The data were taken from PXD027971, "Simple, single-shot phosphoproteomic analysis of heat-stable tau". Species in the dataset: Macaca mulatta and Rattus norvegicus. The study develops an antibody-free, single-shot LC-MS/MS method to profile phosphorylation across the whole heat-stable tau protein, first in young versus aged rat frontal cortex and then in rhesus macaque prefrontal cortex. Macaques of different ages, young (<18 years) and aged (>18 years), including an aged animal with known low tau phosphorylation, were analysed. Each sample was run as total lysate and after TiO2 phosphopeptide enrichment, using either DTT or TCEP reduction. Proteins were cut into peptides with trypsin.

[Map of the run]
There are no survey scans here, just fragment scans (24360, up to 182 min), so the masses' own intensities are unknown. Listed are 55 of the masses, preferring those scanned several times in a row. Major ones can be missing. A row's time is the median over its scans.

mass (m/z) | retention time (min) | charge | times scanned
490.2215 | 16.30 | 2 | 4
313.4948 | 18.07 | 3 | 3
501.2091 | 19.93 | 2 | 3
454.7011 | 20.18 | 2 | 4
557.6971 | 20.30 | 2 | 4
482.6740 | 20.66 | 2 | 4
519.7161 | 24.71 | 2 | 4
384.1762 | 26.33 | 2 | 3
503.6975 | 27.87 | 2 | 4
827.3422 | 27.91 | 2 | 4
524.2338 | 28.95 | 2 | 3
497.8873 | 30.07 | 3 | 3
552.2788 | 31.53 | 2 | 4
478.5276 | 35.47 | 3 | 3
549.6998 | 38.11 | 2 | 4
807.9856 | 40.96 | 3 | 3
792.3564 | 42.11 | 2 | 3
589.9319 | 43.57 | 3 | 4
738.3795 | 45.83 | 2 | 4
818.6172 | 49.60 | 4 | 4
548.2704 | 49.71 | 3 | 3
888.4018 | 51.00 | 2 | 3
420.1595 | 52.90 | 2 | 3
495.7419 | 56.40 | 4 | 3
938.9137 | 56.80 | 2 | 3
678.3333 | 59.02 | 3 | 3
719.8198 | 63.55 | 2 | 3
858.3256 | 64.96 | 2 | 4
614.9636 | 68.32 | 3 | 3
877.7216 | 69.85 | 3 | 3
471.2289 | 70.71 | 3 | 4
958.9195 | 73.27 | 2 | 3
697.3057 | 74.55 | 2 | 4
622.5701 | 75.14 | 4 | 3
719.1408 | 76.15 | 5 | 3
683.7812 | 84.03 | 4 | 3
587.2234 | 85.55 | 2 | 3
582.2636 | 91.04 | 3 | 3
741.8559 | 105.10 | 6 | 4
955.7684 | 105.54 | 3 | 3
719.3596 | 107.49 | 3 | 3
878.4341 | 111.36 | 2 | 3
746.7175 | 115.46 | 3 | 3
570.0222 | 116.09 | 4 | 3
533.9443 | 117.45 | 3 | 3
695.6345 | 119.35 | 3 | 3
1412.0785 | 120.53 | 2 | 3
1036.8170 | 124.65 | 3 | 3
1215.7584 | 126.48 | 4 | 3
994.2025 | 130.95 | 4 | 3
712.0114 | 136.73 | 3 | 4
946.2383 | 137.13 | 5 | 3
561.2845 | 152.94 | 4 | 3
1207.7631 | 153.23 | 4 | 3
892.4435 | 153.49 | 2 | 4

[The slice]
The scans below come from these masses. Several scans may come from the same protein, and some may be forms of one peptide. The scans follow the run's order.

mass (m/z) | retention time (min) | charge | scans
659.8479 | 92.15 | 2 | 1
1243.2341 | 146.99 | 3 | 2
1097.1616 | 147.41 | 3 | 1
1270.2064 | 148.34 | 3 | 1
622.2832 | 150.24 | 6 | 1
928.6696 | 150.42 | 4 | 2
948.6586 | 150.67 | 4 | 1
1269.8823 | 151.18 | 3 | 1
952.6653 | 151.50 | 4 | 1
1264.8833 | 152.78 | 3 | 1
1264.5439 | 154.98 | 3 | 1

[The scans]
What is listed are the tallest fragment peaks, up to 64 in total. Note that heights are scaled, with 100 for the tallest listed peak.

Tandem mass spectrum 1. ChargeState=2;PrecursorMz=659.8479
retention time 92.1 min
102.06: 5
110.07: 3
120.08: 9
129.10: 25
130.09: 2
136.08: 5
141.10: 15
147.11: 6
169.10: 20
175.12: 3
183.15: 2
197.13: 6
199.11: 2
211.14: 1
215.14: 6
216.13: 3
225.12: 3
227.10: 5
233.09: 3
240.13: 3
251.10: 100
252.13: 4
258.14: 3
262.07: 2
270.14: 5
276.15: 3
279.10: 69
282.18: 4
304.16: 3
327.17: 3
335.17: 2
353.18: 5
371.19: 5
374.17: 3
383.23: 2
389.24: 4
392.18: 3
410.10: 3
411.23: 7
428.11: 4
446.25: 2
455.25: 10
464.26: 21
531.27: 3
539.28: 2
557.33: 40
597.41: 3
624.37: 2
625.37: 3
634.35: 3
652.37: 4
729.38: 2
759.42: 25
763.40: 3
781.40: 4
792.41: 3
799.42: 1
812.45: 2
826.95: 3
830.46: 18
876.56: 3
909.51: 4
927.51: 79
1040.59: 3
Leading candidate: DYLPATTPALEK (0.99)
Identified fragments: imm E at 102.06, y1-H2O at 129.10, y1-NH3 at 130.09, imm Y at 136.08, int. PA-CO at 141.10, y1 at 147.11, int. PA at 169.10, int. LP-CO at 183.15, int. TP at 199.11, int. LP at 211.14, a2 at 251.10, int. PAT-H2O at 252.13, y2-H2O at 258.14, int. PAT at 270.14, y2 at 276.15, b2 at 279.10, int. LPA at 282.18, int. PATT at 371.19, b3-H2O at 374.17, int. LPAT at 383.23, y3 at 389.24, b3 at 392.18, int. PALE at 411.23, y9-H2O 2+ at 455.25, y9 2+ at 464.26, y5 at 557.33, y7 at 759.42, y8-H2O at 812.45, y8 at 830.46, y9-H2O at 909.51, y9 at 927.51, y10 at 1040.59

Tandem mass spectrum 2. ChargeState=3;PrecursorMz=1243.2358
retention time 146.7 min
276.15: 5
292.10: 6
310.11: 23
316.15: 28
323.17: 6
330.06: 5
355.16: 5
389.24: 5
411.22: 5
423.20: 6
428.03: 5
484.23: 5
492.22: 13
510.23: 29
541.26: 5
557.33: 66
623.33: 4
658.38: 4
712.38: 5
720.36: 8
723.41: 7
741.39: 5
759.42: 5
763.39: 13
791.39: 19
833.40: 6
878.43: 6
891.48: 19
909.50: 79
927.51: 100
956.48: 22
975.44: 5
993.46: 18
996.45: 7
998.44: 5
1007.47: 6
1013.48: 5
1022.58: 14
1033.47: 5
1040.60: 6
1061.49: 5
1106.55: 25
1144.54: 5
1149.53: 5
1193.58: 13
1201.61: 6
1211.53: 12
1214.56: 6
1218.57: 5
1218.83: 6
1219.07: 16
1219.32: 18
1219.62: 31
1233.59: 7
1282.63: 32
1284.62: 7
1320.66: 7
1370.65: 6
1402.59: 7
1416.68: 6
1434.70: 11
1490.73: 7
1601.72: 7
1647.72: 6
Leading candidate: GHDLSPLASDILTNTS(+79.97)GSM(+15.99)DEGDDYLPATTPALEK (0.35) or GHDLSPLASDILTNTSGS(+79.97)M(+15.99)DEGDDYLPATTPALEK (0.35) or GHDLSPLASDILTNT(+79.97)SGSM(+15.99)DEGDDYLPATTPALEK (0.15)
Identified fragments (first sequence): y2 at 276.15, b3-H2O at 292.10, b3 at 310.11, int. DLS at 316.15, y3 at 389.24, b4 at 423.20, b5-H2O at 492.22, b5 at 510.23, y5 at 557.33, y6 at 658.38, b7 at 720.36, y7 at 759.42, b8 at 791.39, b9 at 878.43, y9-H2O at 909.50, y9 at 927.51, b10-H2O at 975.44, b10 at 993.46, y10-H2O at 1022.58, y10 at 1040.60, b11 at 1106.55, b12-H2O at 1201.61, b12 at 1219.62, b13 at 1320.66, y13-NH3 at 1416.68, b14 at 1434.70, y14 at 1490.73

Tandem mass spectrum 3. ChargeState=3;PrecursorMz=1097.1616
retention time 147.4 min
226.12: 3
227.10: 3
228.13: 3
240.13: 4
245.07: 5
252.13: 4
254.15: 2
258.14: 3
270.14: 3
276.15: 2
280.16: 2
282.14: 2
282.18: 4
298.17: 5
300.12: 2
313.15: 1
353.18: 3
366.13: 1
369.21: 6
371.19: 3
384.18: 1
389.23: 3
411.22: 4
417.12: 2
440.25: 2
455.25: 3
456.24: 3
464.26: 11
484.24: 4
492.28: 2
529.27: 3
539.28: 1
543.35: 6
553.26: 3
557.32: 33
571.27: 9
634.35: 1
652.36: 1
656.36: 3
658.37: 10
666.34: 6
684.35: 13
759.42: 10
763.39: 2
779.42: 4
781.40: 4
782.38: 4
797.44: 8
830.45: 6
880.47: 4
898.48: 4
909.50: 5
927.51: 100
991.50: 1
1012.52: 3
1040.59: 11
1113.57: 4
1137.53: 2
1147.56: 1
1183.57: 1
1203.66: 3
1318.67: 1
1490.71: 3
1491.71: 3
Compared with scan 1, the neutral mass is about 1970.78 Da heavier. Recurring here: scan 1's y2, y3, y5, y7, y8, y9, y9 2+ and y10.
Leading candidate: SPLASDILTNTSGS(+79.97)MDEGDDYLPATTPALEK (0.65) or SPLASDILTNTS(+79.97)GSMDEGDDYLPATTPALEK (0.30)
Identified fragments (first sequence): int. DE at 245.07, int. PAT-H2O at 252.13, y2-H2O at 258.14, int. PAT at 270.14, y2 at 276.15, b3-H2O at 280.16, int. PLA at 282.18, b3 at 298.17, b4 at 369.21, int. PATT at 371.19, y3 at 389.23, int. PALE at 411.22, int. DEGD at 417.12, y9-H2O 2+ at 455.25, b5 at 456.24, y9 2+ at 464.26, int. PLASD at 484.24, int. PATTPA at 539.28, b6-H2O at 553.26, y5 at 557.32, b6 at 571.27, a7 at 656.36, y6 at 658.37, b7-H2O at 666.34, b7 at 684.35, y7 at 759.42, b8-H2O at 779.42, b8 at 797.44, y8 at 830.45, b9-H2O at 880.47, b9 at 898.48, y9-H2O at 909.50, y9 at 927.51, b10 at 1012.52, y10 at 1040.59, b11 at 1113.57, b12-NH3 at 1183.57, y11 at 1203.66, y12 at 1318.67, y14 at 1490.71, y14 13C at 1491.71

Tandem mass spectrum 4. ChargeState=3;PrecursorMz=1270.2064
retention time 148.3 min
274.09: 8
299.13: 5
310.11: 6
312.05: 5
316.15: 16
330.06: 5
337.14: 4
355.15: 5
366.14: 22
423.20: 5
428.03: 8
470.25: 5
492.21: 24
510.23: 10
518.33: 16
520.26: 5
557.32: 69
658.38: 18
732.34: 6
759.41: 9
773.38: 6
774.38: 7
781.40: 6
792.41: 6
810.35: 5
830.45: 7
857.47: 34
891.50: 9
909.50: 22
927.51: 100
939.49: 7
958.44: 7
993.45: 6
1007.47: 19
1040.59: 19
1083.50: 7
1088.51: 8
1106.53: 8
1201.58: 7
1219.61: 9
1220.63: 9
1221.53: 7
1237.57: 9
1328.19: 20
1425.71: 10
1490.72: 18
Leading candidate: GHDLSPLASDILTNTS(+79.97)GS(+79.97)M(+15.99)DEGDDYLPATTPALEK picked at isotope +1 (0.25) or GHDLSPLASDILTNT(+79.97)SGS(+79.97)M(+15.99)DEGDDYLPATTPALEK picked at isotope +1 (0.15) or GHDLSPLASDILTNT(+79.97)S(+79.97)GSM(+15.99)DEGDDYLPATTPALEK picked at isotope +1 (0.15) or GHDLSPLASDILT(+79.97)NTS(+79.97)GSM(+15.99)DEGDDYLPATTPALEK picked at isotope +1 (0.10)
Identified fragments (first sequence): b3 at 310.11, int. DLS at 316.15, b4 at 423.20, b5-H2O at 492.21, b5 at 510.23, y5 at 557.32, y6 at 658.38, y7 at 759.41, b8-H2O at 773.38, y8 at 830.45, y9-H2O at 909.50, y9 at 927.51, b10 at 993.45, y10 at 1040.59, b11-H2O at 1088.51, b11 at 1106.53, b12 at 1219.61, y14 at 1490.72

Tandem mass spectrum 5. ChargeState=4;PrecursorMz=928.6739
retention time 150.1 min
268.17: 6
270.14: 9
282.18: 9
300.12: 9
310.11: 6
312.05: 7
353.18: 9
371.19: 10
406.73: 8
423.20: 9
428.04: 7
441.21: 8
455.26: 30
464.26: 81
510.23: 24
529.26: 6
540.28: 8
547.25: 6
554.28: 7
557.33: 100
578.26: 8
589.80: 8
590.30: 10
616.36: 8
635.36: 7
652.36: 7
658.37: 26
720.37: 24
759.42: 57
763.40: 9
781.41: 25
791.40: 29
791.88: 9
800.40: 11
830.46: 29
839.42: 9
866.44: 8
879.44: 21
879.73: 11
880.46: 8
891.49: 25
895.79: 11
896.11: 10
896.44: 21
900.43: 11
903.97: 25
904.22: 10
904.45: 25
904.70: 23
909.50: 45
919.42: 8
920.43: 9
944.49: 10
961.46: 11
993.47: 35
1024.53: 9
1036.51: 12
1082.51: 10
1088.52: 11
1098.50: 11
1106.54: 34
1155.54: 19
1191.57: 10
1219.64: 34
Leading candidate: GHDLSPLASDILTNTS(+79.97)GSMDEGDDYLPATTPALEK (0.25) or GHDLSPLASDILTNTSGS(+79.97)MDEGDDYLPATTPALEK (0.20) or GHDLSPLASDILTNT(+79.97)SGSMDEGDDYLPATTPALEK (0.15) or GHDLSPLASDILTNTSGSMDEGDDY(+79.97)LPATTPALEK (0.15)
Identified fragments (first sequence): int. PAT at 270.14, int. PLA at 282.18, b3 at 310.11, int. PATT at 371.19, y8-H2O 2+ at 406.73, b4 at 423.20, y9-H2O 2+ at 455.26, y9 2+ at 464.26, b5 at 510.23, y5 at 557.33, y6 at 658.37, b7 at 720.37, y7 at 759.42, b8 at 791.40, y8 at 830.46, y9-H2O at 909.50, b10 at 993.47, b11-H2O at 1088.52, b11 at 1106.54, b12 at 1219.64

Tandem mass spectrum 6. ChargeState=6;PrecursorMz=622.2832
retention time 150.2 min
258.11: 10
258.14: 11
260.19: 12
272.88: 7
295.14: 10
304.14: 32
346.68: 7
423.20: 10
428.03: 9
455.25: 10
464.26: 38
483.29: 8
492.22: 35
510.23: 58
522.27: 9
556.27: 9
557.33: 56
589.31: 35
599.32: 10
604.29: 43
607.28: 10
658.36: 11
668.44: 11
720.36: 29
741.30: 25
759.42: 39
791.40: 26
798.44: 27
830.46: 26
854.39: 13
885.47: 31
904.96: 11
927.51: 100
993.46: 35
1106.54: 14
Leading candidate: GHDLSPLASDILTNTS(+79.97)GSM(+15.99)DEGDDYLPATTPALEK picked at isotope +1 (0.25) or GHDLSPLASDILTNTSGS(+79.97)M(+15.99)DEGDDYLPATTPALEK picked at isotope +1 (0.25) or GHDLSPLASDILT(+79.97)NTSGSM(+15.99)DEGDDYLPATTPALEK picked at isotope +1 (0.15) or GHDLSPLASDILTNT(+79.97)SGSM(+15.99)DEGDDYLPATTPALEK picked at isotope +1 (0.15)
Identified fragments (first sequence): y2-H2O at 258.14, b6-H2O 2+ at 295.14, b6 2+ at 304.14, b4 at 423.20, y9-H2O 2+ at 455.25, y9 2+ at 464.26, b5-H2O at 492.22, b5 at 510.23, y5 at 557.33, b6 at 607.28, b7 at 720.36, y7 at 759.42, b8 at 791.40, y8 at 830.46, y9 at 927.51, b10 at 993.46, b11 at 1106.54

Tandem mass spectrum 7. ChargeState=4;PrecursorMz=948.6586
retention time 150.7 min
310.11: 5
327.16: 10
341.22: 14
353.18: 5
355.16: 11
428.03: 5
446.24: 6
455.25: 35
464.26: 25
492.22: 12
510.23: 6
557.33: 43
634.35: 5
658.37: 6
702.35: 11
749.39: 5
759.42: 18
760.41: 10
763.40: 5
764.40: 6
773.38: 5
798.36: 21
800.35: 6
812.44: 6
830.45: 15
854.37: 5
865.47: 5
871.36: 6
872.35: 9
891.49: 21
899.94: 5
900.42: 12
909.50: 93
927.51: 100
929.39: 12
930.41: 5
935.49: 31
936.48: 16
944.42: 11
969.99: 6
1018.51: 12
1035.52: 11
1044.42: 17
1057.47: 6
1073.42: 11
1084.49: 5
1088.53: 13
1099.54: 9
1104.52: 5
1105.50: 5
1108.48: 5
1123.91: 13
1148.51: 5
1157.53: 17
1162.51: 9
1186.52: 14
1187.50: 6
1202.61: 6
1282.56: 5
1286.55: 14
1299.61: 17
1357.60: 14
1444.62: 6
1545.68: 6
Leading candidate: GHDLS(+79.97)PLASDILTNTS(+79.97)GSMDEGDDYLPATTPALEK (0.20) or GHDLS(+79.97)PLASDILTNTSGS(+79.97)MDEGDDYLPATTPALEK (0.20) or GHDLS(+79.97)PLASDILTNTSGSMDEGDDY(+79.97)LPATTPALEK (0.15) or GHDLS(+79.97)PLASDILT(+79.97)NTSGSMDEGDDYLPATTPALEK (0.15)
Identified fragments (first sequence): b3 at 310.11, y9-H2O 2+ at 455.25, y9 2+ at 464.26, b5-H3PO4 at 492.22, y5 at 557.33, y6 at 658.37, b7-H3PO4 at 702.35, y7 at 759.42, b8-H3PO4 at 773.38, b7 at 800.35, y8-H2O at 812.44, y8 at 830.45, b8 at 871.36, y9-H2O at 909.50, y9 at 927.51, prec-NH3 4+ at 944.42, b10 at 1073.42, b11-H3PO4 at 1088.53, b11 at 1186.52, y22-H2O 2+ at 1187.50, b12 at 1299.61

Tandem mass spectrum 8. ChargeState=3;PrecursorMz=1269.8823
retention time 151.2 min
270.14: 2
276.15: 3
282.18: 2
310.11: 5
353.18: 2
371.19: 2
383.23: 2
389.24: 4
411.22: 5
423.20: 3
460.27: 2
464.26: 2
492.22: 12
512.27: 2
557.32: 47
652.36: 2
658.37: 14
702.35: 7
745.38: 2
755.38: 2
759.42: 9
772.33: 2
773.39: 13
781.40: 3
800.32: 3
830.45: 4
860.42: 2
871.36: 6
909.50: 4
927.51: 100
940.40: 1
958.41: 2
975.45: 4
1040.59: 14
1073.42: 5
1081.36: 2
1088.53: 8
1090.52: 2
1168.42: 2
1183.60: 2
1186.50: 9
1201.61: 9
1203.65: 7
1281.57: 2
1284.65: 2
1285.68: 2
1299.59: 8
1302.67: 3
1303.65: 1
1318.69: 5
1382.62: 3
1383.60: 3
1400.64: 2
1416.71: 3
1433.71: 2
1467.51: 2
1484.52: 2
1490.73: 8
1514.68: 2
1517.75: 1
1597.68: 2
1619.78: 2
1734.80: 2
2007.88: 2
Compared with scan 1, this peptide measures about 2488.94 Da heavier. Recurring here: that scan's y2, y3, y5, y7, y8, y9, y9 2+ and y10.
Leading candidate: GHDLS(+79.97)PLASDILTNTS(+79.97)GSM(+15.99)DEGDDYLPATTPALEK (0.50) or GHDLS(+79.97)PLASDILTNTSGS(+79.97)M(+15.99)DEGDDYLPATTPALEK (0.45)
Identified fragments (first sequence): int. PAT at 270.14, y2 at 276.15, int. PLA at 282.18, b3 at 310.11, int. PATT at 371.19, int. LPAT at 383.23, y3 at 389.24, int. PALE at 411.22, b4 at 423.20, y4 at 460.27, y9 2+ at 464.26, b5-H3PO4 at 492.22, y5 at 557.32, y6 at 658.37, b7-H3PO4 at 702.35, y7 at 759.42, a7 at 772.33, b8-H3PO4 at 773.39, b7 at 800.32, y8 at 830.45, b9-H3PO4 at 860.42, b8 at 871.36, y9-H2O at 909.50, y9 at 927.51, b10-H3PO4 at 975.45, y10 at 1040.59, b10 at 1073.42, b11-H3PO4 at 1088.53, b11 at 1186.50, b12-H3PO4 at 1201.61, y11 at 1203.65, b12-H2O at 1281.57, b12 at 1299.59, b13-H3PO4 at 1302.67, b13-H2O at 1382.62, b13 at 1400.64, b14-H3PO4 at 1416.71, y13 at 1433.71, y14 at 1490.73, b14 at 1514.68, b15-H3PO4 at 1517.75, y15 at 1619.78, y16 at 1734.80, y19-H2O at 2007.88

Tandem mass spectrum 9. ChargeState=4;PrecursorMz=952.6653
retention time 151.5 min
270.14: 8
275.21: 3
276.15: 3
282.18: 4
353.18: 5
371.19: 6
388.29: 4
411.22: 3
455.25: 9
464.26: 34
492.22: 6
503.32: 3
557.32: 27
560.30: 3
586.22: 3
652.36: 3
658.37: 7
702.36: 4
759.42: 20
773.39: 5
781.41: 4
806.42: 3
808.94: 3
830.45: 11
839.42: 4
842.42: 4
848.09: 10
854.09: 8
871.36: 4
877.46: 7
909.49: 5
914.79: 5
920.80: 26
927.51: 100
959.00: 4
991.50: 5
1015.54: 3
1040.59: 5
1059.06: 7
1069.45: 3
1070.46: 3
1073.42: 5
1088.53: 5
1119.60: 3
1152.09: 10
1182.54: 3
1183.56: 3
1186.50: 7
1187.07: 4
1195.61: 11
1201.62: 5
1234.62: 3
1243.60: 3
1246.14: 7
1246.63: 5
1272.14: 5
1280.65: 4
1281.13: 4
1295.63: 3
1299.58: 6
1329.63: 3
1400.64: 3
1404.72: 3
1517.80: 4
Leading candidate: GHDLS(+79.97)PLASDILTNTS(+79.97)GSM(+15.99)DEGDDYLPATTPALEK (0.30) or GHDLS(+79.97)PLASDILTNTSGS(+79.97)M(+15.99)DEGDDYLPATTPALEK (0.25) or GHDLS(+79.97)PLASDILTNT(+79.97)SGSM(+15.99)DEGDDYLPATTPALEK (0.15) or GHDLS(+79.97)PLASDILTNTSGSM(+15.99)DEGDDY(+79.97)LPATTPALEK (0.15)
Identified fragments (first sequence): int. PAT at 270.14, y2 at 276.15, int. PLA at 282.18, int. PATT at 371.19, int. PALE at 411.22, y9-H2O 2+ at 455.25, y9 2+ at 464.26, b5-H3PO4 at 492.22, y5 at 557.32, y6 at 658.37, b7-H3PO4 at 702.36, y7 at 759.42, b8-H3PO4 at 773.39, y8 at 830.45, b8 at 871.36, y9-H2O at 909.49, y9 at 927.51, y10 at 1040.59, b10 at 1073.42, b11-H3PO4 at 1088.53, b11 at 1186.50, b12-H3PO4 at 1201.62, b12 at 1299.58, b13 at 1400.64

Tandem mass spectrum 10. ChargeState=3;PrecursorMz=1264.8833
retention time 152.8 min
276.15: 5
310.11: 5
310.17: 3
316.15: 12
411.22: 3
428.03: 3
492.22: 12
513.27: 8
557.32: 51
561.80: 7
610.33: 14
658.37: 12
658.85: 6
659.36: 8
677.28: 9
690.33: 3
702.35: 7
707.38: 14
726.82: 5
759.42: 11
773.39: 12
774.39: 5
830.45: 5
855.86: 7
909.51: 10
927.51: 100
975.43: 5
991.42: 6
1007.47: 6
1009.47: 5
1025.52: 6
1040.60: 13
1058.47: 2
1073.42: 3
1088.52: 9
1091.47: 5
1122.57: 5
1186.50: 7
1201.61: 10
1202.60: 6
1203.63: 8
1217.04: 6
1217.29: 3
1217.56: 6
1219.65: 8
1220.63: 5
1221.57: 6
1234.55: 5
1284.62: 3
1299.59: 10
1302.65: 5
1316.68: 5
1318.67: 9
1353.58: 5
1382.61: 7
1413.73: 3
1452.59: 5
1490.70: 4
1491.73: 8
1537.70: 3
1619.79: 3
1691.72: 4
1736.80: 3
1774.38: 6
Leading candidate: GHDLS(+79.97)PLASDILTNTSGS(+79.97)MDEGDDYLPATTPALEK picked at isotope +1 (0.35) or GHDLS(+79.97)PLASDILTNTS(+79.97)GSMDEGDDYLPATTPALEK picked at isotope +1 (0.35) or GHDLS(+79.97)PLASDILTNT(+79.97)SGSMDEGDDYLPATTPALEK picked at isotope +1 (0.20)
Identified fragments (first sequence): y2 at 276.15, b3 at 310.11, int. SDI at 316.15, int. PALE at 411.22, b5-H3PO4 at 492.22, y5 at 557.32, y6 at 658.37, b7-H3PO4 at 702.35, y7 at 759.42, b8-H3PO4 at 773.39, y8 at 830.45, y9-H2O at 909.51, y9 at 927.51, b10-H3PO4 at 975.43, y10 at 1040.60, b10 at 1073.42, b11-H3PO4 at 1088.52, b11 at 1186.50, b12-H3PO4 at 1201.61, y11 at 1203.63, b12 at 1299.59, b13-H3PO4 at 1302.65, y12 at 1318.67, b13-H2O at 1382.61, y27-NH3 2+ at 1452.59, y14 at 1490.70

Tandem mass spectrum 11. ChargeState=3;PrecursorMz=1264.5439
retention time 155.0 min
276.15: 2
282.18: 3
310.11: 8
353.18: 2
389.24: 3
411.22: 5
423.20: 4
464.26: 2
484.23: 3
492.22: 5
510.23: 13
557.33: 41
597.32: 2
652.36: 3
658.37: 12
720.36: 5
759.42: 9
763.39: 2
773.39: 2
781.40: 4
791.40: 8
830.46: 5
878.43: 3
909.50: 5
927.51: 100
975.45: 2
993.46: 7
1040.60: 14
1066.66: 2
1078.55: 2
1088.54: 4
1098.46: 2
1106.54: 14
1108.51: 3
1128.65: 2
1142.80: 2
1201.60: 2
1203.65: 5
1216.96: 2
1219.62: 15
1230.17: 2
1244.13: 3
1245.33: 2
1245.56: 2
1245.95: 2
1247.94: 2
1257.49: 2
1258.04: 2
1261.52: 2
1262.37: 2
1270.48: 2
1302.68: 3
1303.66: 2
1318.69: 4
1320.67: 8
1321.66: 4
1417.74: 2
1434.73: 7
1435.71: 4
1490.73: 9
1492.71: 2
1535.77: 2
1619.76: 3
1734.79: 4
Compared with scan 1, this peptide measures about 2472.93 Da heavier. The peaks in common include that scan's y2, y3, y5, y7, y8, y9, y9 2+ and y10.
Leading candidate: GHDLSPLASDILTNTS(+79.97)GS(+79.97)MDEGDDYLPATTPALEK (0.80) or GHDLSPLASDILTNT(+79.97)S(+79.97)GSMDEGDDYLPATTPALEK (0.10) or GHDLSPLASDILTNT(+79.97)SGS(+79.97)MDEGDDYLPATTPALEK (0.10)
Identified fragments (first sequence): y2 at 276.15, int. PLA at 282.18, b3 at 310.11, y3 at 389.24, int. PALE at 411.22, b4 at 423.20, y9 2+ at 464.26, b5-H2O at 492.22, b5 at 510.23, y5 at 557.33, int. PLASDI at 597.32, y6 at 658.37, b7 at 720.36, y7 at 759.42, b8-H2O at 773.39, b8 at 791.40, y8 at 830.46, b9 at 878.43, y9-H2O at 909.50, y9 at 927.51, b10-H2O at 975.45, b10 at 993.46, y10 at 1040.60, b11 at 1106.54, b12-H2O at 1201.60, y11 at 1203.65, b12 at 1219.62, y12 at 1318.69, b13 at 1320.67, b14 at 1434.73, y14 at 1490.73, b15 at 1535.77, y15 at 1619.76, y16 at 1734.79

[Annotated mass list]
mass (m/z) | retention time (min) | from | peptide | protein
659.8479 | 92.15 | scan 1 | DYLPATTPALEK | Microtubule-associated protein (G7N8T0)
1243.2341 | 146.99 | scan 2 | GHDLSPLASDILTNTS(+79.97)GSM(+15.99)DEGDDYLPATTPALEK (site uncertain) | Microtubule-associated protein (G7N8T0)
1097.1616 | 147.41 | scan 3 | SPLASDILTNTSGS(+79.97)MDEGDDYLPATTPALEK (site uncertain) | Microtubule-associated protein (G7N8T0)
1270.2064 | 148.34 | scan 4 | GHDLSPLASDILTNTS(+79.97)GS(+79.97)M(+15.99)DEGDDYLPATTPALEK picked at isotope +1 (only a guess) | Microtubule-associated protein (G7N8T0), if the peptide is right
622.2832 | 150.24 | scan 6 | GHDLSPLASDILTNTS(+79.97)GSM(+15.99)DEGDDYLPATTPALEK picked at isotope +1 (site uncertain) | Microtubule-associated protein (G7N8T0)
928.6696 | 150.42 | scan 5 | GHDLSPLASDILTNTS(+79.97)GSMDEGDDYLPATTPALEK (only a guess) | Microtubule-associated protein (G7N8T0), if the peptide is right
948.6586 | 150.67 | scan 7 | GHDLS(+79.97)PLASDILTNTS(+79.97)GSMDEGDDYLPATTPALEK (only a guess) | Microtubule-associated protein (G7N8T0), if the peptide is right
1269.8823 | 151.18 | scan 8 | GHDLS(+79.97)PLASDILTNTS(+79.97)GSM(+15.99)DEGDDYLPATTPALEK (site uncertain) | Microtubule-associated protein (G7N8T0)
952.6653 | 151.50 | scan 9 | GHDLS(+79.97)PLASDILTNTS(+79.97)GSM(+15.99)DEGDDYLPATTPALEK (site uncertain) | Microtubule-associated protein (G7N8T0)
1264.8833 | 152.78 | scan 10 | GHDLS(+79.97)PLASDILTNTSGS(+79.97)MDEGDDYLPATTPALEK picked at isotope +1 (site uncertain) | Microtubule-associated protein (G7N8T0)
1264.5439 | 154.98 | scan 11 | GHDLSPLASDILTNTS(+79.97)GS(+79.97)MDEGDDYLPATTPALEK (site uncertain) | Microtubule-associated protein (G7N8T0)

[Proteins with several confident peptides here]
- Scans 1, 2, 3, 6, 8, 9, 10 and 11: 3 peptides of Microtubule-associated protein (EGK_04746, G7N8T0). These scans cover residues 721-755 of its 1827 residues. Scans 4, 5 and 7 may belong here too.